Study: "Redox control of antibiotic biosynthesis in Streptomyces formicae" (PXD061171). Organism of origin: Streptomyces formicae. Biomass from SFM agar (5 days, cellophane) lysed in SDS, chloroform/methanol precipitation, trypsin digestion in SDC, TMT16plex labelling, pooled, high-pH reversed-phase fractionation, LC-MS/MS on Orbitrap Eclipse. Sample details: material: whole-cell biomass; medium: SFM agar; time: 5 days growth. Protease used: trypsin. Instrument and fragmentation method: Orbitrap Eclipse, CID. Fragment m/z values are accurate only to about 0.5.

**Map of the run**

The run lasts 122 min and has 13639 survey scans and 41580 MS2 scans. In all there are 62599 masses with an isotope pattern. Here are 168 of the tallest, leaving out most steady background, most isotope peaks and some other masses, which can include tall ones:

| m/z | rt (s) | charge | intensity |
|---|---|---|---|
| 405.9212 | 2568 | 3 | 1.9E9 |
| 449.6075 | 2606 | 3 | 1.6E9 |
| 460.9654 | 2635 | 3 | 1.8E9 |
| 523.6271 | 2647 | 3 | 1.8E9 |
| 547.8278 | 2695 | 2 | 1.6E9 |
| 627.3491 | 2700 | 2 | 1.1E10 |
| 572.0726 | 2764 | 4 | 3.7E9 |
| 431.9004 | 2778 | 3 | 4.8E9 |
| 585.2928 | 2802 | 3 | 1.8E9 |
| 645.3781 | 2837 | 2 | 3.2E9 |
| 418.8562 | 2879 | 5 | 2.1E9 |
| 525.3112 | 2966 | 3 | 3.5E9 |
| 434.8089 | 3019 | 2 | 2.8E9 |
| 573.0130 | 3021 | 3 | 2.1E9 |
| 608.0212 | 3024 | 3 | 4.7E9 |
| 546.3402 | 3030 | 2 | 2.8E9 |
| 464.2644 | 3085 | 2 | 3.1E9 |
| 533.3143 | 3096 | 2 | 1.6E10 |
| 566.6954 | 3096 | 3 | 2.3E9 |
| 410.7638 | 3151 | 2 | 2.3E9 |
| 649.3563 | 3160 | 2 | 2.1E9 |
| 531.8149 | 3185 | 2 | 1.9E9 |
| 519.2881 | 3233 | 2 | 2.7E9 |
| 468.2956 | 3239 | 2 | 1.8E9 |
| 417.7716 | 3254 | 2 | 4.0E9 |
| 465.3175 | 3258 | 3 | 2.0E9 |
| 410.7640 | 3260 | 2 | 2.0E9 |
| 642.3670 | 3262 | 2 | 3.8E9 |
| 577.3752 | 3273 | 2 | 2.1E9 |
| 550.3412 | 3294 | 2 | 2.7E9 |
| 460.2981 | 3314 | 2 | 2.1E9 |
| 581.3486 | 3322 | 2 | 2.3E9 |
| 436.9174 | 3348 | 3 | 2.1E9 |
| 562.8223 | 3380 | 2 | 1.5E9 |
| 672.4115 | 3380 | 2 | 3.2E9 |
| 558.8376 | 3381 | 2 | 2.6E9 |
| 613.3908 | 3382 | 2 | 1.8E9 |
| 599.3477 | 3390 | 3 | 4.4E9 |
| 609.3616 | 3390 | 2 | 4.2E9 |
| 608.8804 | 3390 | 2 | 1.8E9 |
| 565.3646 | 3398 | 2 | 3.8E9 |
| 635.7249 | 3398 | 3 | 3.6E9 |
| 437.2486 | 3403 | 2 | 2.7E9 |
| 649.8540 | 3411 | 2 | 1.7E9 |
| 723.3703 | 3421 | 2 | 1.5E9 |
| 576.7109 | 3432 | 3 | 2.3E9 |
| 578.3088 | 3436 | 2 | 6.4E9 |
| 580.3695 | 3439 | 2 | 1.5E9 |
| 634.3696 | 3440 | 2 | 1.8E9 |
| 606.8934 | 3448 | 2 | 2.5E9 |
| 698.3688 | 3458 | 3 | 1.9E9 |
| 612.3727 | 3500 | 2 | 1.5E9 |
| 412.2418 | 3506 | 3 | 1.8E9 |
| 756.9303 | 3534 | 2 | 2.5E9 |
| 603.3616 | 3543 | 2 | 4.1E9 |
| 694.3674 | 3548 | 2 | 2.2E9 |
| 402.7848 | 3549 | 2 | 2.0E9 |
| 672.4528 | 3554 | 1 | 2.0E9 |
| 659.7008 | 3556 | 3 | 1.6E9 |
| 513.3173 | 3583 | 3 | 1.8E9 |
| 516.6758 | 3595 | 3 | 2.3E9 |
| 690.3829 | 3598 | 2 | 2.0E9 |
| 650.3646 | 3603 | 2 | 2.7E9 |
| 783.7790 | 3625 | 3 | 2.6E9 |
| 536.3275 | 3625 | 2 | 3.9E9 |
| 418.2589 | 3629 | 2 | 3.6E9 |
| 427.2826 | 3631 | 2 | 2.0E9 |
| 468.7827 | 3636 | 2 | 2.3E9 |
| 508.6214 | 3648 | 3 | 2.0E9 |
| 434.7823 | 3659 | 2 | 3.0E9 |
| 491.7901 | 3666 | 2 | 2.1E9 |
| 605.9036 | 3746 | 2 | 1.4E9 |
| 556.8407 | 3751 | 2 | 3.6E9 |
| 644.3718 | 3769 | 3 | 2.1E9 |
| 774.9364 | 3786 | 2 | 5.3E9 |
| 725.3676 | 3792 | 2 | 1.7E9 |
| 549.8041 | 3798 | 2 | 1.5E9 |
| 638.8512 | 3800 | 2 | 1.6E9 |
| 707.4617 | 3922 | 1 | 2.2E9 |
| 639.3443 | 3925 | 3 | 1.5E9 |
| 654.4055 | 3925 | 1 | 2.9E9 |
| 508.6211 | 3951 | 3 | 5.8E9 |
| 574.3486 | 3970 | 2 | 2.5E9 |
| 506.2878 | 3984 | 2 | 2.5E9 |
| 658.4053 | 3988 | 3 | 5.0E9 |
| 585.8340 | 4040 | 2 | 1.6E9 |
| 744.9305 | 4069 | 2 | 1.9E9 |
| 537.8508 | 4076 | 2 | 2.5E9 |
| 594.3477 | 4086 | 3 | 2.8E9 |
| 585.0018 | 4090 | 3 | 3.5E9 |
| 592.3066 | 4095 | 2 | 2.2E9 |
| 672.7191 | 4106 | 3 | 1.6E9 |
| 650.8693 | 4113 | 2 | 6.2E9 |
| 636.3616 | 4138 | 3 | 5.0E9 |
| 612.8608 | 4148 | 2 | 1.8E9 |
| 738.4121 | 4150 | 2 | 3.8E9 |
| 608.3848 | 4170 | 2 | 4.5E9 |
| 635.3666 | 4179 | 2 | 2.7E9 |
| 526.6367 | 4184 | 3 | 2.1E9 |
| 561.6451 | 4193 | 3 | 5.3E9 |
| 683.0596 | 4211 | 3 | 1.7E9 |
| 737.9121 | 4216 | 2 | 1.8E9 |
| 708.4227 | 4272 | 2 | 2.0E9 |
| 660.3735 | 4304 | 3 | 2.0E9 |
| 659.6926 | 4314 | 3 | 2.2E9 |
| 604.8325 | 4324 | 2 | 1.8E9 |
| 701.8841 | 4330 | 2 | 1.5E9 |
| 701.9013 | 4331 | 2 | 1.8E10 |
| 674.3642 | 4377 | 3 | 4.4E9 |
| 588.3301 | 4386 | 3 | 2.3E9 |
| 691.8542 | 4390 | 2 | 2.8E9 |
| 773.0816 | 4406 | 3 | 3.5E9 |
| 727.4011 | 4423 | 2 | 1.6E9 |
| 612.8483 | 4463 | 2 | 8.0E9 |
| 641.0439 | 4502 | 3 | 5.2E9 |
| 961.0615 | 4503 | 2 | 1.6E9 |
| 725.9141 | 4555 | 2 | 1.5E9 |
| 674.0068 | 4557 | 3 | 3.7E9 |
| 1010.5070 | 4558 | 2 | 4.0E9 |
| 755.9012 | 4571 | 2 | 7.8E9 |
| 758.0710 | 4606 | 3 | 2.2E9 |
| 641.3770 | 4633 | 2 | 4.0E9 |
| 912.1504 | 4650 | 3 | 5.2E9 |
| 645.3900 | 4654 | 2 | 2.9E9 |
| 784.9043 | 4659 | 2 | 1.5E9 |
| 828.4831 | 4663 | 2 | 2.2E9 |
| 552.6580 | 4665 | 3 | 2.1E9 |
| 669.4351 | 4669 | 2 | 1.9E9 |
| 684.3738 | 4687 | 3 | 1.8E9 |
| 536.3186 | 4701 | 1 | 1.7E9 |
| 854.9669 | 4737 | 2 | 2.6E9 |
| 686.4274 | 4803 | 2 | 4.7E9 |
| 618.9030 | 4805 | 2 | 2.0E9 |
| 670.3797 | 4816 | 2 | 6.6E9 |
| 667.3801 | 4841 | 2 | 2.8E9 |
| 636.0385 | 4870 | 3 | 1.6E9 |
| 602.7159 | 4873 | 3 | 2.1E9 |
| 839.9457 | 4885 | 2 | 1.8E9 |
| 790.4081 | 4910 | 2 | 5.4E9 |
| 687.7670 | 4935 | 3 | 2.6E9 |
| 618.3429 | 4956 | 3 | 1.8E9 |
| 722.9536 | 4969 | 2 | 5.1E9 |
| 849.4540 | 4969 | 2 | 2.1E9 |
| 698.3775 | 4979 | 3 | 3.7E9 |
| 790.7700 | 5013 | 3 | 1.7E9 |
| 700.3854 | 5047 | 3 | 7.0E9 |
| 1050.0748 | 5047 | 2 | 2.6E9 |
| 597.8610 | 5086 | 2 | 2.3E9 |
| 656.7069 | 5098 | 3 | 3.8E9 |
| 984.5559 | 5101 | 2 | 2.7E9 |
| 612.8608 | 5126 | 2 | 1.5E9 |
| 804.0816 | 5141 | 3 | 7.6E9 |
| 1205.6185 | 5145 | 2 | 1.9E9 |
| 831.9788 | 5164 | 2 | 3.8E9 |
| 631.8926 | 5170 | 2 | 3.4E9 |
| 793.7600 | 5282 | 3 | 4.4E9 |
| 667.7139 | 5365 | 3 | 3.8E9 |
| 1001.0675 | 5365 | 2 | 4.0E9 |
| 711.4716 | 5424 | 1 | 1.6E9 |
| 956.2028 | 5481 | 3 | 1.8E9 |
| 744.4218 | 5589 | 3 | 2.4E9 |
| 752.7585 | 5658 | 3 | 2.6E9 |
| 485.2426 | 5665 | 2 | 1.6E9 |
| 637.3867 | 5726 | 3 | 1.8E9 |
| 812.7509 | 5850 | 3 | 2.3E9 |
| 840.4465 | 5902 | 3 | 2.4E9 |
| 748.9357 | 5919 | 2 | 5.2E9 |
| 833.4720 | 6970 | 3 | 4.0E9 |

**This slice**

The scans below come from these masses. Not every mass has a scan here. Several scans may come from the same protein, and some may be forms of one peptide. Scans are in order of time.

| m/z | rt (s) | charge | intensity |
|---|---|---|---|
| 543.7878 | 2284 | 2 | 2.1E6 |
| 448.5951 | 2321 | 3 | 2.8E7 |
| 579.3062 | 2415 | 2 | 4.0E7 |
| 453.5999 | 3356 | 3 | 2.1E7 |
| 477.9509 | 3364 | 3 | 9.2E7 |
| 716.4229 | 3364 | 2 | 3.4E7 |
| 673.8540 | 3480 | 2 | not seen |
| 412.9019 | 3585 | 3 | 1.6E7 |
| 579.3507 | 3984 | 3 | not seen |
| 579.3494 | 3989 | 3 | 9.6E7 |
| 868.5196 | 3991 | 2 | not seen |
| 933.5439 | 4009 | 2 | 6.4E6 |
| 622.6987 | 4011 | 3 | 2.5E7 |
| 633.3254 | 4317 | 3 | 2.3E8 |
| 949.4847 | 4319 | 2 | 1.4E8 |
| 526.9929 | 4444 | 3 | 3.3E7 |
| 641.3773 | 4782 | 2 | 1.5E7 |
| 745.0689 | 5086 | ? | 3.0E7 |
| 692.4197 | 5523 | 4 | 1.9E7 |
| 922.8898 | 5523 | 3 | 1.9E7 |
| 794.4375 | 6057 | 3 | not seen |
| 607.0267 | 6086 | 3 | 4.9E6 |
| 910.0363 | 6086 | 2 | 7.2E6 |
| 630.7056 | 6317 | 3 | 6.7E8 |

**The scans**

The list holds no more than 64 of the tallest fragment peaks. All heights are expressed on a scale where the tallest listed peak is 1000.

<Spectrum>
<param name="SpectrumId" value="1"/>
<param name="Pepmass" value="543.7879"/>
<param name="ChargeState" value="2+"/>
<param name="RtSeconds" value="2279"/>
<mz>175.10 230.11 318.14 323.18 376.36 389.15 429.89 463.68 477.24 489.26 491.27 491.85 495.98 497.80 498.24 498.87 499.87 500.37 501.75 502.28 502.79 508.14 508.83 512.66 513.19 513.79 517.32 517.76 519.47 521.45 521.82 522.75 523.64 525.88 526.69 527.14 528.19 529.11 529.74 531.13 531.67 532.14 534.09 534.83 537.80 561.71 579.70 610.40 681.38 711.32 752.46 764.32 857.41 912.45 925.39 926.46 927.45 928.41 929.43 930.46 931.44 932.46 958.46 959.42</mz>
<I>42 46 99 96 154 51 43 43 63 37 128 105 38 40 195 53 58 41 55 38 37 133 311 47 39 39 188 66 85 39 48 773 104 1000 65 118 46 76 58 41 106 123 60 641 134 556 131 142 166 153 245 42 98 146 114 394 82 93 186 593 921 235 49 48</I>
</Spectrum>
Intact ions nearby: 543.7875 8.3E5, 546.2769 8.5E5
Putative IDs: {"(+304.21)-AYAAAC(+57.02)R": 0.65}
Protein: D-inositol 3-phosphate glycosyltransferase (KY5_0165c, A0A291Q0Y9), if the peptide is right
Fragment ions:
m/z 175.10: y1+
m/z 318.14: y2-NH3+
m/z 376.36: b1+
m/z 389.15: y3-NH3+
m/z 477.24: y4+
m/z 521.45: b2-H2O+
m/z 534.83: parent-H2O++
m/z 610.40: b3+
m/z 681.38: b4+
m/z 711.32: y6+
m/z 752.46: b5+
m/z 912.45: b6+

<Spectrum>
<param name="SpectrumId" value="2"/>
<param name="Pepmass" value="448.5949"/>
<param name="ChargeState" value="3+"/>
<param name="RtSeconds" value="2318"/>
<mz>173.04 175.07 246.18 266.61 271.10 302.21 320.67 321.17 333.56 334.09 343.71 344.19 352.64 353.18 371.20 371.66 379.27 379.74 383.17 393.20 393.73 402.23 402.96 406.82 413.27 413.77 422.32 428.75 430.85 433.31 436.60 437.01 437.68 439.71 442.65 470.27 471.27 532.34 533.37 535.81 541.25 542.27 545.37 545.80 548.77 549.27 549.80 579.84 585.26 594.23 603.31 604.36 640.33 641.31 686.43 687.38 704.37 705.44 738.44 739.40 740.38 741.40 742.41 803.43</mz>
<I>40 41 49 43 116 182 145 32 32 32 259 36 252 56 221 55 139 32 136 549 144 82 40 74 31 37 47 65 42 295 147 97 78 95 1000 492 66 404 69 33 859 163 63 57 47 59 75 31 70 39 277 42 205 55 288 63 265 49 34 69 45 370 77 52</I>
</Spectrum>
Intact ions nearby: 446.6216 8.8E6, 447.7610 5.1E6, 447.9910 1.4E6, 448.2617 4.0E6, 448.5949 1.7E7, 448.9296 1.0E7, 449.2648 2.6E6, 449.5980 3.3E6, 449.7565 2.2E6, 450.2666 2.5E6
Putative IDs: {"(+304.21)-QVATVASHAR": 0.99}
Protein: Putative peptidase (KY5_5229c, A0A291QFF3)
Fragment ions:
m/z 175.07: y1+
m/z 246.18: y2+
m/z 271.10: y5++
m/z 302.21: b3++
m/z 320.67: y6++
m/z 371.20: y7++
m/z 383.17: y3+
m/z 393.20: b5-H2O++
m/z 402.23: b5++
m/z 406.82: y8++
m/z 433.31: b1+
m/z 442.65: parent-H2O+++
m/z 470.27: y4+
m/z 471.27: y4+ M+1
m/z 532.34: b2+
m/z 533.37: b2+ M+1
m/z 541.25: y5+
m/z 542.27: y5+ M+1
m/z 549.80: b8++
m/z 603.31: b3+
m/z 604.36: b3+ M+1
m/z 640.33: y6+
m/z 641.31: y6+ M+1
m/z 686.43: b4-H2O+
m/z 704.37: b4+
m/z 705.44: b4+ M+1
m/z 741.40: y7+
m/z 742.41: y7+ M+1
m/z 803.43: b5+

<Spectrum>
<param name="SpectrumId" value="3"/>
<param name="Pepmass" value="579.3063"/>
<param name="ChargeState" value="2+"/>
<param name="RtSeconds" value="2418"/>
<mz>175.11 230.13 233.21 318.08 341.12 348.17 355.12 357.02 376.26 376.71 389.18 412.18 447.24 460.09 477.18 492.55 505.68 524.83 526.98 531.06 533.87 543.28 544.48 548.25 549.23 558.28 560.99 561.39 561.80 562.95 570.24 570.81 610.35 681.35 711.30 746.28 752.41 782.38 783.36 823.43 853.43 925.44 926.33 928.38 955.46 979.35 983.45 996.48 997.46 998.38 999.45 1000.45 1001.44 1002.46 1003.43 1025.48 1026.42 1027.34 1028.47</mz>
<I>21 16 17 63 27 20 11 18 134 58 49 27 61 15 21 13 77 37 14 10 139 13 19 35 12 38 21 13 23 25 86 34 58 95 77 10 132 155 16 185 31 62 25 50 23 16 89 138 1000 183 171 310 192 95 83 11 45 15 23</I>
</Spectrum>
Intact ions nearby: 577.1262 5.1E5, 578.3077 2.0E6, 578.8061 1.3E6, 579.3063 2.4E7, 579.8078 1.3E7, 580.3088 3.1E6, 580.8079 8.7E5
Putative IDs: {"(+304.21)-AAYAAAC(+57.02)R": 0.99}
Protein: D-inositol 3-phosphate glycosyltransferase (KY5_0165c, A0A291Q0Y9)
Fragment ions:
m/z 175.11: y1+
m/z 318.08: y2-NH3+
m/z 348.17: a1+
m/z 376.26: b1+
m/z 389.18: y3-NH3+
m/z 447.24: b2+
m/z 477.18: y4+
m/z 548.25: y5+
m/z 549.23: y5+ M+1
m/z 570.24: parent-H2O++
m/z 610.35: b3+
m/z 681.35: b4+
m/z 711.30: y6+
m/z 752.41: b5+
m/z 782.38: y7+
m/z 783.36: y7+ M+1
m/z 823.43: b6+
m/z 955.46: a7+
m/z 983.45: b7+

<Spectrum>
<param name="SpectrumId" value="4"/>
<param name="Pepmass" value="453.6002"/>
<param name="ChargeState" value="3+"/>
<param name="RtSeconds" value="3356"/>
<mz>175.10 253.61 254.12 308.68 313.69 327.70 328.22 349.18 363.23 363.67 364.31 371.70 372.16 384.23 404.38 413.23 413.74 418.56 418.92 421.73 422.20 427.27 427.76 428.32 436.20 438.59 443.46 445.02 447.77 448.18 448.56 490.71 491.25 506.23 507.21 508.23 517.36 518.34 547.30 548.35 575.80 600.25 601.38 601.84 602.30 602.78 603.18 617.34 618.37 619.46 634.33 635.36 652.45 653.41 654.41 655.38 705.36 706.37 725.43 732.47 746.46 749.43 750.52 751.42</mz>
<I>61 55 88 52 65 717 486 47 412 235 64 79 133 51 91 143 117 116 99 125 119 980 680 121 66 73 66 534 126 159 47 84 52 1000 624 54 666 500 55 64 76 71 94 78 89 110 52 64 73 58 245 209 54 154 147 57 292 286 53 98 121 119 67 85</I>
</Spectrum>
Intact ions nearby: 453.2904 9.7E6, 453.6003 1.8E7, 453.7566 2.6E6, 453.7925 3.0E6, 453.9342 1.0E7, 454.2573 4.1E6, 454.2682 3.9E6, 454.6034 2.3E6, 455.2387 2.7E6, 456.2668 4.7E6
Putative IDs: {"(+304.21)-VLHAQPFSR": 0.99}
Protein: Medium/long-chain acyl-CoA thioesterase YigI (KY5_6622, A0A291QIM2)
Fragment ions:
m/z 175.10: y1+
m/z 254.12: y4++
m/z 327.70: b3++
m/z 363.23: b4++
m/z 404.38: b1+
m/z 421.73: y7++
m/z 427.27: b5++
m/z 447.77: parent-H2O+++
m/z 506.23: y4+
m/z 517.36: b2+
m/z 617.34: y5-NH3+
m/z 634.33: y5+
m/z 705.36: y6+
m/z 725.43: b4+

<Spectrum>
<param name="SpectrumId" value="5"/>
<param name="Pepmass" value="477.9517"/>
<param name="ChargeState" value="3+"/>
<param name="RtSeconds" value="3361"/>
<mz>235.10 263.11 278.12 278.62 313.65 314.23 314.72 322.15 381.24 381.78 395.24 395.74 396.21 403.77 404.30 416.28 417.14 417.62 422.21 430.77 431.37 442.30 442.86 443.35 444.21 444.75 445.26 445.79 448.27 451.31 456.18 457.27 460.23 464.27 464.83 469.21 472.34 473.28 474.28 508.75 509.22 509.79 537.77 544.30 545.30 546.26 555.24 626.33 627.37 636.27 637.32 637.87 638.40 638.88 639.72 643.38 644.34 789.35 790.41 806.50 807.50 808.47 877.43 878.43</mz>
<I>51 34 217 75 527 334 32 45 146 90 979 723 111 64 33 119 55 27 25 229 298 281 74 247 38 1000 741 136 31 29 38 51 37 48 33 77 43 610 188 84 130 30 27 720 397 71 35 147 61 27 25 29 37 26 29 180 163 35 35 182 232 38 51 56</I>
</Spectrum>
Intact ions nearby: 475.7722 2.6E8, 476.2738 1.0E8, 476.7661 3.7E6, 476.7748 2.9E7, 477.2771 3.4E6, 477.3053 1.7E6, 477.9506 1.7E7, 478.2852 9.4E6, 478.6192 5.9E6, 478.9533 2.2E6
Putative IDs: {"(+304.21)-HIAYVAGGALR": 0.99}
Protein: Putative peptidase (KY5_5229c, A0A291QFF3)
Fragment ions:
m/z 278.12: b2++
m/z 322.15: y7++
m/z 395.24: b4++
m/z 403.77: y8++
m/z 416.28: y4+
m/z 442.30: b1+
m/z 444.75: b5++
m/z 473.28: y5+
m/z 474.28: y5+ M+1
m/z 509.22: b7++
m/z 544.30: y6+
m/z 626.33: b3+ or y7-NH3+
m/z 643.38: y7+
m/z 806.50: y8+
m/z 877.43: y9+

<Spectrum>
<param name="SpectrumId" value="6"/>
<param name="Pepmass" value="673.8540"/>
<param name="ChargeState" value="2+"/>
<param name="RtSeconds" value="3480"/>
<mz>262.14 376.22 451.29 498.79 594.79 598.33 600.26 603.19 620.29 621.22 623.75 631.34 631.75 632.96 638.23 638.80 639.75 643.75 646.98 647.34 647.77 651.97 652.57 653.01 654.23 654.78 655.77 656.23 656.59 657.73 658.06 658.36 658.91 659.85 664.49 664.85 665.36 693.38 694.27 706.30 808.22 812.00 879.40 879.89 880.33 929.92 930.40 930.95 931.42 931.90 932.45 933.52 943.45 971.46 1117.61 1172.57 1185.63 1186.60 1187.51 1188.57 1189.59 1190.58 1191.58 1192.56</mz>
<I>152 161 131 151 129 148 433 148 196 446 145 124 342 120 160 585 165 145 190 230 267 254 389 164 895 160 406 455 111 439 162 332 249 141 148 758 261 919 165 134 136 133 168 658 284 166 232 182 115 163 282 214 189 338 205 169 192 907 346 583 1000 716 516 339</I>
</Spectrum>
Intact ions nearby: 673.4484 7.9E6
Putative IDs: {"(+304.21)-AYDFAATGAR": 0.90}
Protein: D-inositol 3-phosphate glycosyltransferase (KY5_1679c, A0A291Q5D6)
Fragment ions:
m/z 376.22: b1+
m/z 654.23: b3+
m/z 664.85: parent-H2O++
m/z 693.38: y7+
m/z 694.27: y7+ M+1
m/z 808.22: y8+
m/z 943.45: b6+
m/z 971.46: y9+
m/z 1172.57: b9+

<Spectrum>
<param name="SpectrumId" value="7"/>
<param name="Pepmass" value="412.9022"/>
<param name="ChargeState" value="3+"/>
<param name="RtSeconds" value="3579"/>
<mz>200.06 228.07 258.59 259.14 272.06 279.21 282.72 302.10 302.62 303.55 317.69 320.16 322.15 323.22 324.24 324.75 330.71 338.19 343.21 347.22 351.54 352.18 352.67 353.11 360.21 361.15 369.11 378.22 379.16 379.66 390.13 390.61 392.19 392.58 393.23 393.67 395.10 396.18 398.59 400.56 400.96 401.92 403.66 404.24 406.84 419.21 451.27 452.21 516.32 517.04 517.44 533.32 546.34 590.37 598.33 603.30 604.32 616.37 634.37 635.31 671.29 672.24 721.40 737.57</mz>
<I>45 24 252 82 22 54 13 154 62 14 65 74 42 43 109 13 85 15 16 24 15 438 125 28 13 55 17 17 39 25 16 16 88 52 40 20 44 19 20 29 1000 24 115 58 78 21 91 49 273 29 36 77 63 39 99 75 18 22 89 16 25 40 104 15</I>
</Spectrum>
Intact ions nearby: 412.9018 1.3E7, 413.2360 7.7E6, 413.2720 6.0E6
Putative IDs: {"(+304.21)-EVTSPFPR": 0.99}
Protein: Aspartate--tRNA ligase (aspS, A0A291QBJ1)
Fragment ions:
m/z 258.59: y4++
m/z 302.10: y5++
m/z 352.67: y6++
m/z 400.96: b5-H2O++
m/z 419.21: y3+
m/z 516.32: y4+
m/z 533.32: b2+
m/z 603.30: y5+
m/z 604.32: y5+ M+1
m/z 616.37: b3-H2O+
m/z 634.37: b3+
m/z 635.31: b3+ M+1
m/z 721.40: b4+

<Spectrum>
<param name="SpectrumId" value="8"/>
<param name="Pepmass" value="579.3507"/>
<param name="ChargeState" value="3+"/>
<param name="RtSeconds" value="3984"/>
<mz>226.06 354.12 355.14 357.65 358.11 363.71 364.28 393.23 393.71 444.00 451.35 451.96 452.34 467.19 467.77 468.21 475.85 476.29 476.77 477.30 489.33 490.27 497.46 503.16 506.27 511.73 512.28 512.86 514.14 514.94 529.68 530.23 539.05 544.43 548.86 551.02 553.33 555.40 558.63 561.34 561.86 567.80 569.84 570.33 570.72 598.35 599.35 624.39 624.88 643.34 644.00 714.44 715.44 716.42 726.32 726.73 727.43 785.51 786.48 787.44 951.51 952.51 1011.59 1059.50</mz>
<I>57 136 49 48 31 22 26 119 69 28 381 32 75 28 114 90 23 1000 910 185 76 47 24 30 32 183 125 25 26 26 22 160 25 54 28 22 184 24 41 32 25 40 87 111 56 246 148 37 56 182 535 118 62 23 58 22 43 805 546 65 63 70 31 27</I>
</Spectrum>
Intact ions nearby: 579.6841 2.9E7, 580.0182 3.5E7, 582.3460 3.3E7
Putative IDs: {"(+304.21)-ALPQAPQQFK(+304.21)": 0.99}
Protein: Aspartate--tRNA ligase (aspS, A0A291QBJ1)
Fragment ions:
m/z 363.71: y3++
m/z 393.23: b5++
m/z 451.35: y1+
m/z 467.77: y5-NH3++ or y5-H2O++
m/z 476.29: y5++
m/z 489.33: b2+
m/z 511.73: y6++
m/z 570.33: b8++
m/z 598.35: y2+
m/z 624.39: y8++
m/z 643.34: b9++
m/z 714.44: b4+
m/z 715.44: b4+ M+1
m/z 785.51: b5+
m/z 951.51: y5+

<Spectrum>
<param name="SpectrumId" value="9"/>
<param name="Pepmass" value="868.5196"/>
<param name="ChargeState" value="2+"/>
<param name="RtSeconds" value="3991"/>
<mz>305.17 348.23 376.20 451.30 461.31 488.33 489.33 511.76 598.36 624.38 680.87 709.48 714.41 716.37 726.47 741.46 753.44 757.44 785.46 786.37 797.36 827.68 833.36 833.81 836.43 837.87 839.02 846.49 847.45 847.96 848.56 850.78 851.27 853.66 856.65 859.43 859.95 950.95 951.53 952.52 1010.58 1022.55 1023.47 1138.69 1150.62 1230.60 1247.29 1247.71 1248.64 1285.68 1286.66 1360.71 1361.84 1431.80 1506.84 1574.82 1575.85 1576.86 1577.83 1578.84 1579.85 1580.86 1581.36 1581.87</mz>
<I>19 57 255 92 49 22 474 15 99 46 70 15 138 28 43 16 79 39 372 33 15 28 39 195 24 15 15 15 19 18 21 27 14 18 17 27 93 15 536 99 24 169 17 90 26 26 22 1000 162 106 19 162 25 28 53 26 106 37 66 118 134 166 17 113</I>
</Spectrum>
The same neutral mass as scan 8, in a different charge state and at about the same time. Shared peaks include that scan's b2+, b4+, b5+, y1+, y2+, y5+ and y8++.
Putative IDs: {"(+304.21)-ALPQAPQQFK(+304.21)": 0.99}
Protein: Aspartate--tRNA ligase (aspS, A0A291QBJ1)
Fragment ions:
m/z 348.23: a1+
m/z 376.20: b1+
m/z 451.30: y1+
m/z 461.31: a2+
m/z 489.33: b2+
m/z 598.36: y2+
m/z 624.38: y8++
m/z 680.87: y9++
m/z 714.41: b4+
m/z 726.47: y3+
m/z 757.44: a5+
m/z 785.46: b5+
m/z 786.37: b5+ M+1
m/z 836.43: y4-H2O+
m/z 859.43: parent-H2O++
m/z 951.53: y5+
m/z 952.52: y5+ M+1
m/z 1010.58: b7+
m/z 1022.55: y6+
m/z 1023.47: y6+ M+1
m/z 1138.69: b8+
m/z 1150.62: y7+
m/z 1230.60: y8-NH3+
m/z 1247.71: y8+
m/z 1248.64: y8+ M+1
m/z 1285.68: b9+
m/z 1286.66: b9+ M+1
m/z 1360.71: y9+
m/z 1361.84: y9+ M+1

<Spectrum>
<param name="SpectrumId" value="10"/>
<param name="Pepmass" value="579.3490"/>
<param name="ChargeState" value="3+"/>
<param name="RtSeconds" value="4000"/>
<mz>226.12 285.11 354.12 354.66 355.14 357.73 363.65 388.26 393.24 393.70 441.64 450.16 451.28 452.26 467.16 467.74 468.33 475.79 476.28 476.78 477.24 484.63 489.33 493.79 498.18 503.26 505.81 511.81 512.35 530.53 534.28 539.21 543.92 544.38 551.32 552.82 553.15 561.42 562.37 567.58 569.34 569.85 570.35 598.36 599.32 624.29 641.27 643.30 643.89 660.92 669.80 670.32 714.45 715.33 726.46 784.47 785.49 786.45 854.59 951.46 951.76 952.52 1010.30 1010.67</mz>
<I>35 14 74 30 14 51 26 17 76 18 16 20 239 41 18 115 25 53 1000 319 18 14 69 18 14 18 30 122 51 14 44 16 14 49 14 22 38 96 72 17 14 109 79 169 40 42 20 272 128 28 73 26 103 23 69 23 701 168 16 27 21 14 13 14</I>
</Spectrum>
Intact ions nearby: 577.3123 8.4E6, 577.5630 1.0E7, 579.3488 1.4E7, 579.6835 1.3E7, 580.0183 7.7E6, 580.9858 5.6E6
The same neutral mass as scan 9, at another charge and at about the same time. Shared peaks include scan 9's b2+, b4+, b5+, y1+, y2+, y3+, y5+ and y8++.
Putative IDs: {"(+304.21)-ALPQAPQQFK(+304.21)": 0.99}
Protein: Aspartate--tRNA ligase (aspS, A0A291QBJ1)
Fragment ions:
m/z 226.12: y1++
m/z 393.24: b5++
m/z 451.28: y1+
m/z 452.26: y1+ M+1
m/z 467.74: y5-NH3++ or y5-H2O++
m/z 476.28: y5++
m/z 489.33: b2+
m/z 505.81: b7++
m/z 511.81: y6++
m/z 569.85: b8++
m/z 598.36: y2+
m/z 599.32: y2+ M+1
m/z 624.29: y8++
m/z 643.30: b9++
m/z 714.45: b4+
m/z 715.33: b4+ M+1
m/z 726.46: y3+
m/z 785.49: b5+
m/z 786.45: b5+ M+1
m/z 951.46: y5+

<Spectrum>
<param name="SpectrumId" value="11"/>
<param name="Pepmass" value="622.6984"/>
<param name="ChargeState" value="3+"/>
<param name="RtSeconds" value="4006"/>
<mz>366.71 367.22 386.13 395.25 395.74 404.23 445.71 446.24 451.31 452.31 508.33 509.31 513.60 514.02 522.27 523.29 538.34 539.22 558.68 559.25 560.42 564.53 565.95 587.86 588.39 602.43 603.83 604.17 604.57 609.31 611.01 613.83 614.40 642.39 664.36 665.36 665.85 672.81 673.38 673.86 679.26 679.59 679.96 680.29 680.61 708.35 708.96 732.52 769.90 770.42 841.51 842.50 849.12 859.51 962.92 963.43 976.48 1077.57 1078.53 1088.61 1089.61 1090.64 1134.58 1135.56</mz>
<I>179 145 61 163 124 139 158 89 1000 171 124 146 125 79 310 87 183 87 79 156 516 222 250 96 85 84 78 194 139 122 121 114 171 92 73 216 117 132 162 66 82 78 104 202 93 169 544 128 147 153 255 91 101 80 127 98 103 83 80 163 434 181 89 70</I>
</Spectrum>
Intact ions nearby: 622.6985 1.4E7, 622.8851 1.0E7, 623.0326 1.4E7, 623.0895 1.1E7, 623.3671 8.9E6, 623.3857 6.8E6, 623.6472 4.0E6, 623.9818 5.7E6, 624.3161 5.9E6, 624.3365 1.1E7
Putative IDs: {"(+304.21)-VAEDGSLTGPIAK(+304.21)": 0.99}
Protein: Aspartate--tRNA ligase (aspS, A0A291QBJ1)
Fragment ions:
m/z 404.23: b1+
m/z 445.71: y6++
m/z 451.31: y1+
m/z 452.31: y1+ M+1
m/z 522.27: y2+
m/z 523.29: y2+ M+1
m/z 558.68: b9-H2O++
m/z 604.17: b3+
m/z 672.81: b11++
m/z 708.35: b12++
m/z 732.52: y4+
m/z 976.48: b7+
m/z 1077.57: b8+
m/z 1134.58: b9+
m/z 1135.56: b9+ M+1

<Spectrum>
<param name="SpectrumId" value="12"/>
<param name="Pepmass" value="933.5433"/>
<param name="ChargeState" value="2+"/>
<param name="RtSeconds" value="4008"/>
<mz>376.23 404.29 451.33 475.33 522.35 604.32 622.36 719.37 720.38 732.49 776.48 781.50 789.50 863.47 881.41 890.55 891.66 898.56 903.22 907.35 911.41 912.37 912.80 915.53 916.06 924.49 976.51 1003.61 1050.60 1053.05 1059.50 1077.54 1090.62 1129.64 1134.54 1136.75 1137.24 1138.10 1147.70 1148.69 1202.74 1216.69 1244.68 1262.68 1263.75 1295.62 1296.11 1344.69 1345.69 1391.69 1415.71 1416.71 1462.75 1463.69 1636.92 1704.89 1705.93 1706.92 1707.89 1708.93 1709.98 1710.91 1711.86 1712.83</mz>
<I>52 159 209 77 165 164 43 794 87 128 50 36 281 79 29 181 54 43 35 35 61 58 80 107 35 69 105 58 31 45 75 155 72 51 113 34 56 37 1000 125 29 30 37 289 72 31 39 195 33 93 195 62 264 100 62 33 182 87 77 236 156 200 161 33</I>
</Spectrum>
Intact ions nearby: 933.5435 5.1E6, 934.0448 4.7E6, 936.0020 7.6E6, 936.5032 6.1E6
Same neutral mass as scan 11, in a different charge state and at about the same time. Shared peaks include that scan's b1+, b3+, b7+, b8+, b9+, y1+, y2+ and y4+.
Putative IDs: {"(+304.21)-VAEDGSLTGPIAK(+304.21)": 0.99}
Protein: Aspartate--tRNA ligase (aspS, A0A291QBJ1)
Fragment ions:
m/z 376.23: a1+
m/z 404.29: b1+
m/z 451.33: y1+
m/z 475.33: b2+
m/z 522.35: y2+
m/z 604.32: b3+
m/z 719.37: b4+
m/z 720.38: b4+ M+1
m/z 732.49: y4+
m/z 776.48: b5+
m/z 789.50: y5+
m/z 863.47: b6+
m/z 890.55: y6+
m/z 891.66: y6+ M+1
m/z 924.49: parent-H2O++
m/z 976.51: b7+
m/z 1003.61: y7+
m/z 1059.50: b8-H2O+
m/z 1077.54: b8+
m/z 1090.62: y8+
m/z 1129.64: y9-H2O+
m/z 1134.54: b9+
m/z 1147.70: y9+
m/z 1148.69: y9+ M+1
m/z 1244.68: y10-H2O+
m/z 1262.68: y10+
m/z 1263.75: y10+ M+1
m/z 1344.69: b11+
m/z 1345.69: b11+ M+1
m/z 1391.69: y11+
m/z 1415.71: b12+
m/z 1416.71: b12+ M+1
m/z 1462.75: y12+
m/z 1463.69: y12+ M+1

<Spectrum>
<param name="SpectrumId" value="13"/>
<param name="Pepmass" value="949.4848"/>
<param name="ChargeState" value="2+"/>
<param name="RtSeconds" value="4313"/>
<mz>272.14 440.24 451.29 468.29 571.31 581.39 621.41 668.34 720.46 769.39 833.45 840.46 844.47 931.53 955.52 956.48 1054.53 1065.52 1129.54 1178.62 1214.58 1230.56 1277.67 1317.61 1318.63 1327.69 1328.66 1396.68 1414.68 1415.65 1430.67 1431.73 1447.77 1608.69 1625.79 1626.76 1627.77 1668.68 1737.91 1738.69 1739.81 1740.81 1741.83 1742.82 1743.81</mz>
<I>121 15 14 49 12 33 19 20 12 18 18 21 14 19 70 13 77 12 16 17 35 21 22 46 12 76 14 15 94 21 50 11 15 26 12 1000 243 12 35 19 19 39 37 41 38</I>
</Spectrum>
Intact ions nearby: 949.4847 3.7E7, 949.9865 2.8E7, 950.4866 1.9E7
Putative IDs: {"(+304.21)-YLSTADVC(+57.02)LSPDPR": 0.99}
Protein: D-inositol 3-phosphate glycosyltransferase (KY5_0165c, A0A291Q0Y9)
Fragment ions:
m/z 272.14: y2+
m/z 440.24: a1+
m/z 468.29: b1+
m/z 571.31: y5+
m/z 581.39: b2+
m/z 668.34: b3+
m/z 769.39: b4+
m/z 840.46: b5+
m/z 955.52: b6+
m/z 956.48: b6+ M+1
m/z 1054.53: b7+
m/z 1214.58: b8+
m/z 1230.56: y11+
m/z 1317.61: y12+
m/z 1318.63: y12+ M+1
m/z 1327.69: b9+
m/z 1328.66: b9+ M+1
m/z 1396.68: b10-H2O+
m/z 1414.68: b10+
m/z 1415.65: b10+ M+1
m/z 1430.67: y13+
m/z 1431.73: y13+ M+1
m/z 1608.69: b12-H2O+
m/z 1626.76: b12+
m/z 1627.77: b12+ M+1

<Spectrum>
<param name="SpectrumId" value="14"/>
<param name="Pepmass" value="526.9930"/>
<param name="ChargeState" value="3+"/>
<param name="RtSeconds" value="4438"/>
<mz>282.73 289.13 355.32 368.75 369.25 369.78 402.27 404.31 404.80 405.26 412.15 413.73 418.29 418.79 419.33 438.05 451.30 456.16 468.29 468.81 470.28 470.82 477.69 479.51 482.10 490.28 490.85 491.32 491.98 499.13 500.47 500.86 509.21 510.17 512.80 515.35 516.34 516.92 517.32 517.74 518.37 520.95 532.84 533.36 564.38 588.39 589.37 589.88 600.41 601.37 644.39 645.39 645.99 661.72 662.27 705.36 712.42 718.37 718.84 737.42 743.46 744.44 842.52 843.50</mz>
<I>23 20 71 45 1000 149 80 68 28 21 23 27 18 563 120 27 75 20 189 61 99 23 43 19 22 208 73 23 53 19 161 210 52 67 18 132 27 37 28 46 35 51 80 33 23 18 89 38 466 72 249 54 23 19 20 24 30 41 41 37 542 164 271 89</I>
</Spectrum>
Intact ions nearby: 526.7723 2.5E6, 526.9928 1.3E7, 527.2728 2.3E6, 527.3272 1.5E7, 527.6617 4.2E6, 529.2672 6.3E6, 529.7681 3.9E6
Putative IDs: {"(+304.21)-VPVHVVELINR": 0.99}
Protein: RNA polymerase sigma factor (J4032_29385, A0ABY3WW39)
Fragment ions:
m/z 289.13: y2+
m/z 369.25: b4++
m/z 402.27: y3+
m/z 404.31: b1+
m/z 418.79: b5++
m/z 468.29: b6++
m/z 490.28: y8++
m/z 515.35: y4+
m/z 516.34: y4+ M+1
m/z 532.84: b7++
m/z 589.37: b8++
m/z 600.41: b3+
m/z 601.37: b3+ M+1
m/z 644.39: y5+
m/z 645.39: y5+ M+1
m/z 645.99: b9++
m/z 737.42: b4+
m/z 743.46: y6+
m/z 744.44: y6+ M+1
m/z 842.52: y7+
m/z 843.50: y7+ M+1

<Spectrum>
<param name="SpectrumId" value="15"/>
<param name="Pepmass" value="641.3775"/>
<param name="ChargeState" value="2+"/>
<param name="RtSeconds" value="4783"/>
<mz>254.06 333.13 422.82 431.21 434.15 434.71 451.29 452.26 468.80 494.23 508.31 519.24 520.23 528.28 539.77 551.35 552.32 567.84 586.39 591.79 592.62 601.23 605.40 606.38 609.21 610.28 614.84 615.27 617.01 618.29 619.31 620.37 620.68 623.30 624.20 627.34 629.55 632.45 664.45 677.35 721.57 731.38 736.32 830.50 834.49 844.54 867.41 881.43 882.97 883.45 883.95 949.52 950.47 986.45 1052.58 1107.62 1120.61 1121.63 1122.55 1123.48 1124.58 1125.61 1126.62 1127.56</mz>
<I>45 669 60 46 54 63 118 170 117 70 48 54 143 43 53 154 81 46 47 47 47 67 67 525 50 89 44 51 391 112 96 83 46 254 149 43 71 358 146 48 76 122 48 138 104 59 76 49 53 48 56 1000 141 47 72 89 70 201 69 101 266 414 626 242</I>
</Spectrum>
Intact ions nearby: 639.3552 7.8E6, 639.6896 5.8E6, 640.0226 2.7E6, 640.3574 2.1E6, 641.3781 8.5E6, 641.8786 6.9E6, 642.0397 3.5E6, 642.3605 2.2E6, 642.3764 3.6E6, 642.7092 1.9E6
Putative IDs: {"(+304.21)-FVLGLDGTR": 0.99}
Protein: Putative peptidase (KY5_5229c, A0A291QFF3)
Fragment ions:
m/z 333.13: y3+
m/z 431.21: y4-NH3+
m/z 452.26: b1+
m/z 551.35: b2+
m/z 601.23: y6-NH3+
m/z 618.29: y6+
m/z 632.45: parent-H2O++
m/z 664.45: b3+
m/z 721.57: b4+
m/z 731.38: y7+
m/z 830.50: y8+
m/z 834.49: b5+
m/z 949.52: b6+
m/z 950.47: b6+ M+1
m/z 1107.62: b8+

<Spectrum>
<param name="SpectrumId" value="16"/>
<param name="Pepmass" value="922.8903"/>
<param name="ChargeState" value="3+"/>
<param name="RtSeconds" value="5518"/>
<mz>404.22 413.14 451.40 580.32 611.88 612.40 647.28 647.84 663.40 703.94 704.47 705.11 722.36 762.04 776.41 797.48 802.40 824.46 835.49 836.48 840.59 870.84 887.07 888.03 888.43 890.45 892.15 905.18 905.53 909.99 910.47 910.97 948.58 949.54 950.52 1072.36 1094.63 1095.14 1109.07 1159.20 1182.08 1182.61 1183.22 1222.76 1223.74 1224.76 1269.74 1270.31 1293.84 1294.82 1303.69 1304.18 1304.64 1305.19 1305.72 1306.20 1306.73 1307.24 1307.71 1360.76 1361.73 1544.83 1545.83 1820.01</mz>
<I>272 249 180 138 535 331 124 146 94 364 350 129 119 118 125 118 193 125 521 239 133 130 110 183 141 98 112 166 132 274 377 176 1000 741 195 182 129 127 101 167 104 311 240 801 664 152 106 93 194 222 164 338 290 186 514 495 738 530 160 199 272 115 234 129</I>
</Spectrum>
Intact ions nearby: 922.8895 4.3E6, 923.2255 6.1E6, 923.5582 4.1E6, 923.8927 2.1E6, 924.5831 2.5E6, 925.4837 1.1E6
Putative IDs: {"(+304.21)-VFGGGIIPEADIAPLK(+304.21)EK(+304.21)": 0.99}
Protein: Putative isobutyryl-CoA mutase, chain B (KY5_4891, A0A291QDY2)
Fragment ions:
m/z 404.22: b1+
m/z 451.40: y1+
m/z 580.32: y2+
m/z 611.88: y5++
m/z 647.28: b4-H2O+ or y6++
m/z 703.94: y7++
m/z 722.36: b5+
m/z 797.48: y9++
m/z 835.49: b6+
m/z 836.48: b6+ M+1
m/z 910.47: y11++
m/z 948.58: b7+
m/z 949.54: b7+ M+1
m/z 1094.63: b16++
m/z 1109.07: y16++
m/z 1182.61: y17++
m/z 1222.76: y5+
m/z 1223.74: y5+ M+1
m/z 1293.84: y6+
m/z 1360.76: b11+
m/z 1544.83: b13+

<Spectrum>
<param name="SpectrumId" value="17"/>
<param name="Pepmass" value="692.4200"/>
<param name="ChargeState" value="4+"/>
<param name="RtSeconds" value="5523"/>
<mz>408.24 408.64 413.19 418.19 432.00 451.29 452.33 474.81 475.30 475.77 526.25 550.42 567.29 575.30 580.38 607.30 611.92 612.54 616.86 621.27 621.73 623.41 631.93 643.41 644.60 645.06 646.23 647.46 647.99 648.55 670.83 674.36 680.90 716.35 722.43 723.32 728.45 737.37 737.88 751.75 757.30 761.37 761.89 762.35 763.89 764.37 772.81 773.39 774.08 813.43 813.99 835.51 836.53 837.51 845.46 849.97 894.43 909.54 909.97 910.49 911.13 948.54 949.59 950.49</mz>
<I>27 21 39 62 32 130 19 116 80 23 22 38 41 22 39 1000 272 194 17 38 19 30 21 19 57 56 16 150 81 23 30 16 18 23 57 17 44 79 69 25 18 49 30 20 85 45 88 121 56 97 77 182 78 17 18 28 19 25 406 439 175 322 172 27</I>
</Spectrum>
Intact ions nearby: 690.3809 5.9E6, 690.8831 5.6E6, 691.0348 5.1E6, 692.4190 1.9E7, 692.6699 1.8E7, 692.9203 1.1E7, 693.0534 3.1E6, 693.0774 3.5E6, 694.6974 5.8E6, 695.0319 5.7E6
The same neutral mass as scan 16, in a different charge state and at about the same time. The peaks in common include that scan's b5+, b6+, b7+, y1+, y5++ and y11++.
Putative IDs: {"(+304.21)-VFGGGIIPEADIAPLK(+304.21)EK(+304.21)": 0.90}
Protein: Putative isobutyryl-CoA mutase, chain B (KY5_4891, A0A291QDY2)
Fragment ions:
m/z 451.29: y1+
m/z 452.33: y1+ M+1
m/z 474.81: b7++
m/z 607.30: y11+++
m/z 611.92: y5++
m/z 647.46: b4-H2O+ or y6++
m/z 722.43: b5+
m/z 723.32: b5+ M+1
m/z 763.89: b13-H2O++
m/z 773.39: b13++
m/z 835.51: b6+
m/z 836.53: b6+ M+1
m/z 910.49: y11++
m/z 948.54: b7+
m/z 949.59: b7+ M+1

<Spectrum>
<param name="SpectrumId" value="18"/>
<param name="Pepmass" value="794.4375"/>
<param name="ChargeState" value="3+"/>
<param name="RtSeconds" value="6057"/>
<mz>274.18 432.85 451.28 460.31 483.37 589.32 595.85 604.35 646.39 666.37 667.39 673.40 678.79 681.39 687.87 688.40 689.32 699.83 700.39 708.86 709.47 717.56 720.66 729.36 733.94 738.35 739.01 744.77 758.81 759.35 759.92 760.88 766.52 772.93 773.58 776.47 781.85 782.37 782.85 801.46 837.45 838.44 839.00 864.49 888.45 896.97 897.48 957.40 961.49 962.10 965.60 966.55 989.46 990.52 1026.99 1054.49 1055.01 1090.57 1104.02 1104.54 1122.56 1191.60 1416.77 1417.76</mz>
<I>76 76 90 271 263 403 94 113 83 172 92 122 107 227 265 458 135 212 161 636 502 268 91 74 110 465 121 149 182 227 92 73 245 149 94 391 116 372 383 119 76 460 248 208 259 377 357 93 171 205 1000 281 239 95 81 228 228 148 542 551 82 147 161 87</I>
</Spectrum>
Putative IDs: {"(+304.21)-VAEIFTPGATTTSIVEWVR": 0.99}
Protein: Putative isobutyryl-CoA mutase, chain B (KY5_4891, A0A291QDY2)
Fragment ions:
m/z 274.18: y2+
m/z 432.85: b5++
m/z 460.31: y3+
m/z 589.32: y4+
m/z 595.85: b9++
m/z 604.35: b3+
m/z 646.39: b10++
m/z 687.87: b11-H2O++
m/z 688.40: y5+
m/z 689.32: y5+ M+1
m/z 708.86: y13++
m/z 717.56: b4+
m/z 738.35: b12-H2O++
m/z 759.35: y14++
m/z 801.46: y6+
m/z 838.44: b14-H2O++
m/z 864.49: b5+
m/z 888.45: y7+
m/z 896.97: b15++
m/z 961.49: b16++
m/z 965.60: b6+
m/z 966.55: b6+ M+1
m/z 989.46: y18++ or y8+
m/z 1054.49: b17++
m/z 1090.57: y9+
m/z 1104.54: b18++
m/z 1191.60: y10+
m/z 1416.77: y13+
m/z 1417.76: y13+ M+1

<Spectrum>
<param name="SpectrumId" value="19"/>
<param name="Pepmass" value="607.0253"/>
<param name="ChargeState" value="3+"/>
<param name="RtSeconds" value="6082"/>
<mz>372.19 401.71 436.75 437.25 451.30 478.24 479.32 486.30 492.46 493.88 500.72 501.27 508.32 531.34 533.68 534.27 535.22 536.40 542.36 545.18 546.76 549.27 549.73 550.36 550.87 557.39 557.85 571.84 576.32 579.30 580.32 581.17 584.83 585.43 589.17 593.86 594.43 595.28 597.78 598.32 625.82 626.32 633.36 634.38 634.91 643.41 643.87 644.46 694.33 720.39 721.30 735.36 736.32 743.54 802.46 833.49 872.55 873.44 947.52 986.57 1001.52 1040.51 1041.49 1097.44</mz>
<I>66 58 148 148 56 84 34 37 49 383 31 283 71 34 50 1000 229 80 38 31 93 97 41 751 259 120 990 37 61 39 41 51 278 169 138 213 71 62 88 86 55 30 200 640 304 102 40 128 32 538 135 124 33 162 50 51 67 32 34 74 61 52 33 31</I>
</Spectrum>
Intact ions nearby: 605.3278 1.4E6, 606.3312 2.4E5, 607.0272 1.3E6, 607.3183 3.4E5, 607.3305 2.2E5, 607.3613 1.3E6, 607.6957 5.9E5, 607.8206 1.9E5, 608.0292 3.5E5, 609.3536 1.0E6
Putative IDs: {"(+304.21)-LILVENLSVPFDR": 0.99}
Protein: D-inositol 3-phosphate glycosyltransferase (KY5_0165c, A0A291Q0Y9)
Fragment ions:
m/z 436.75: b5++
m/z 437.25: y3+
m/z 493.88: b6++
m/z 531.34: b2+
m/z 534.27: y4+
m/z 535.22: y4+ M+1
m/z 550.36: b7++
m/z 584.83: b8-H2O++
m/z 593.86: b8++
m/z 633.36: y5+
m/z 634.38: b9-H2O++
m/z 643.41: b9++
m/z 644.46: b3+
m/z 720.39: y6+
m/z 721.30: y6+ M+1
m/z 743.54: b4+
m/z 833.49: y7+
m/z 872.55: b5+
m/z 873.44: b5+ M+1
m/z 947.52: y8+
m/z 986.57: b6+

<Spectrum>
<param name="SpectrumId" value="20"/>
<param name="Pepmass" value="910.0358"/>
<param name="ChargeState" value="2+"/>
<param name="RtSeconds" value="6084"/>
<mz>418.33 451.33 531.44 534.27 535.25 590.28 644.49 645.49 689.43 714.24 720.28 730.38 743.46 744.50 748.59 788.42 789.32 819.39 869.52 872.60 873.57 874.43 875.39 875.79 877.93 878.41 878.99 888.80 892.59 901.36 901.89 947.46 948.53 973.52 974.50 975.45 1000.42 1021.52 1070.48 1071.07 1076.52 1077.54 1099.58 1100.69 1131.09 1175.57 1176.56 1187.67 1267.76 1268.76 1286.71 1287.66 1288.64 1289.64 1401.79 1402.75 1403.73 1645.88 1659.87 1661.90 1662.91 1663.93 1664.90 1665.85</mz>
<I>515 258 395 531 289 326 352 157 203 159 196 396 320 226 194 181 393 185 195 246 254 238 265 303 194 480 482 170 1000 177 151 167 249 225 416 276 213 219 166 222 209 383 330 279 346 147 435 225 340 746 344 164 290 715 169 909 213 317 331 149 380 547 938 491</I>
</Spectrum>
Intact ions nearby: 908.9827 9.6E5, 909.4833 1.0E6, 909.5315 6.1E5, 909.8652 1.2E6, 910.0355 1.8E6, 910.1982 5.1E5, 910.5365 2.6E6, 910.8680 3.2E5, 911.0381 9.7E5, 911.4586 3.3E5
Same neutral mass as scan 19, at another charge and at about the same time. The peaks in common include that scan's b2+, b3+, b4+, b5+, y4+, y6+ and y8+.
Putative IDs: {"(+304.21)-LILVENLSVPFDR": 0.99}
Protein: D-inositol 3-phosphate glycosyltransferase (KY5_0165c, A0A291Q0Y9)
Fragment ions:
m/z 418.33: b1+
m/z 531.44: b2+
m/z 534.27: y4+
m/z 644.49: b3+
m/z 645.49: b3+ M+1
m/z 720.28: y6+
m/z 743.46: b4+
m/z 872.60: b5+
m/z 901.36: parent-H2O++
m/z 947.46: y8+
m/z 1076.52: y9+
m/z 1099.58: b7+
m/z 1100.69: b7+ M+1
m/z 1175.57: y10+
m/z 1268.76: b9-NH3+
m/z 1288.64: y11+
m/z 1401.79: y12+

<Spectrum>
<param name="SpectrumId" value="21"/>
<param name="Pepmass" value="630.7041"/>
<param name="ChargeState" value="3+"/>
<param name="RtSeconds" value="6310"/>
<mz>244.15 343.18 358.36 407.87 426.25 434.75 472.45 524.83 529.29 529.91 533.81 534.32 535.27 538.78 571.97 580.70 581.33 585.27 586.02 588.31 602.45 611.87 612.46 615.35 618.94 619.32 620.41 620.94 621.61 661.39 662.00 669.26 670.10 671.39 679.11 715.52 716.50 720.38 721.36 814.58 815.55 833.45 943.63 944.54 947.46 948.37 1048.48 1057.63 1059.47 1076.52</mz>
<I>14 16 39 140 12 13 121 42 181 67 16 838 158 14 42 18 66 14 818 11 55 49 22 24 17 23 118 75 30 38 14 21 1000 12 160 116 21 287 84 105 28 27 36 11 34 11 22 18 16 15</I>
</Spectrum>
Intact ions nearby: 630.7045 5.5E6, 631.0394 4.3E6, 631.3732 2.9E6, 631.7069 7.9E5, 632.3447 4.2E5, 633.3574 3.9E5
Compared with scan 20, the neutral mass is about 71.03 Da heavier. Recurring here: that scan's y4+, y6+, y8+ and y9+. Moved by the same mass: scan 20's b2+ to 602.45 (b3+ here), b3+ to 715.52 (b4+ here), b4+ to 814.58 (b5+ here), b5+ to 943.63 (b6+ here).
Putative IDs: {"(+304.21)-ALILVENLSVPFDR": 0.99}
Protein: D-inositol 3-phosphate glycosyltransferase (KY5_0165c, A0A291Q0Y9)
Fragment ions:
m/z 407.87: b5++
m/z 472.45: b6++
m/z 529.29: b7++
m/z 534.32: y4+
m/z 535.27: y4+ M+1
m/z 586.02: b8++
m/z 602.45: b3+
m/z 615.35: y5-H2O+
m/z 620.41: b9-H2O++
m/z 670.10: b10-H2O++
m/z 679.11: b10++
m/z 715.52: b4+
m/z 716.50: b4+ M+1
m/z 720.38: y6+
m/z 721.36: y6+ M+1
m/z 814.58: b5+
m/z 815.55: b5+ M+1
m/z 833.45: y7+
m/z 943.63: b6+
m/z 944.54: b6+ M+1
m/z 947.46: y8+
m/z 948.37: y8+ M+1
m/z 1057.63: b7+
m/z 1076.52: y9+

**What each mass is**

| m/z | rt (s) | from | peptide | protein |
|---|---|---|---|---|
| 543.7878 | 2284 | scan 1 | (+304.21)-AYAAAC(+57.02)R (uncertain) | D-inositol 3-phosphate glycosyltransferase (A0A291Q0Y9), if the peptide is right |
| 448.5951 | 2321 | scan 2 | (+304.21)-QVATVASHAR | Putative peptidase (A0A291QFF3) |
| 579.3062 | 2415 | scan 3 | (+304.21)-AAYAAAC(+57.02)R | D-inositol 3-phosphate glycosyltransferase (A0A291Q0Y9) |
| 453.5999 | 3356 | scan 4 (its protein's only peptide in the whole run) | (+304.21)-VLHAQPFSR | Medium/long-chain acyl-CoA thioesterase YigI (A0A291QIM2) (rests on one peptide) |
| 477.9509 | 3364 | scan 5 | (+304.21)-HIAYVAGGALR | Putative peptidase (A0A291QFF3) |
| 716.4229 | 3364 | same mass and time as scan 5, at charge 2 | (+304.21)-HIAYVAGGALR | Putative peptidase (A0A291QFF3) |
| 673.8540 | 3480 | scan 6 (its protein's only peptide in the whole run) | (+304.21)-AYDFAATGAR | D-inositol 3-phosphate glycosyltransferase (A0A291Q5D6) (rests on one peptide) |
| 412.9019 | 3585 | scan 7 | (+304.21)-EVTSPFPR | aspS |
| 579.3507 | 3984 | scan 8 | (+304.21)-ALPQAPQQFK(+304.21) | aspS |
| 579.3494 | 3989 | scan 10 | (+304.21)-ALPQAPQQFK(+304.21) | aspS |
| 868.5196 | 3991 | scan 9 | (+304.21)-ALPQAPQQFK(+304.21) | aspS |
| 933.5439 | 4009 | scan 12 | (+304.21)-VAEDGSLTGPIAK(+304.21) | aspS |
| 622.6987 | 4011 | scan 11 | (+304.21)-VAEDGSLTGPIAK(+304.21) | aspS |
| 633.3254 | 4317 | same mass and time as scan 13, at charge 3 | (+304.21)-YLSTADVC(+57.02)LSPDPR | D-inositol 3-phosphate glycosyltransferase (A0A291Q0Y9) |
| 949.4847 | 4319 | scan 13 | (+304.21)-YLSTADVC(+57.02)LSPDPR | D-inositol 3-phosphate glycosyltransferase (A0A291Q0Y9) |
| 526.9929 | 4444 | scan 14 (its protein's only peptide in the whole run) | (+304.21)-VPVHVVELINR | RNA polymerase sigma factor (A0ABY3WW39) (rests on one peptide) |
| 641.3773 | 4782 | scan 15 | (+304.21)-FVLGLDGTR | Putative peptidase (A0A291QFF3) |
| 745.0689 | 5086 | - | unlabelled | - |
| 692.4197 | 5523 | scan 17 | (+304.21)-VFGGGIIPEADIAPLK(+304.21)EK(+304.21) | Putative isobutyryl-CoA mutase, chain B (A0A291QDY2) |
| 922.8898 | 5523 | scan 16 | (+304.21)-VFGGGIIPEADIAPLK(+304.21)EK(+304.21) | Putative isobutyryl-CoA mutase, chain B (A0A291QDY2) |
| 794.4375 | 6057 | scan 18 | (+304.21)-VAEIFTPGATTTSIVEWVR | Putative isobutyryl-CoA mutase, chain B (A0A291QDY2) |
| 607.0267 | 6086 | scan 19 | (+304.21)-LILVENLSVPFDR | D-inositol 3-phosphate glycosyltransferase (A0A291Q0Y9) |
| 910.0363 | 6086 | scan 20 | (+304.21)-LILVENLSVPFDR | D-inositol 3-phosphate glycosyltransferase (A0A291Q0Y9) |
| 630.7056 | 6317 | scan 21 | (+304.21)-ALILVENLSVPFDR | D-inositol 3-phosphate glycosyltransferase (A0A291Q0Y9) |

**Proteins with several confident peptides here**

- Scans 2, 5 and 15: 3 peptides of Putative peptidase (KY5_5229c, A0A291QFF3). These scans cover residues 159-169, 263-271 and 455-464 of its 727 residues.
- Scans 3, 13, 19, 20 and 21: 4 peptides of D-inositol 3-phosphate glycosyltransferase (KY5_0165c, A0A291Q0Y9). These scans cover residues 15-28, 293-306 and 395-402 of its 421 residues. Scan 1 may belong here too.
- Scans 7, 8, 9, 10, 11 and 12: 3 peptides of Aspartate--tRNA ligase (aspS, A0A291QBJ1). These scans cover residues 193-202, 269-276 and 355-367 of its 592 residues.
- Scans 16, 17 and 18: 2 peptides of Putative isobutyryl-CoA mutase, chain B (KY5_4891, A0A291QDY2). These scans cover residues 92-109 and 111-129 of its 138 residues.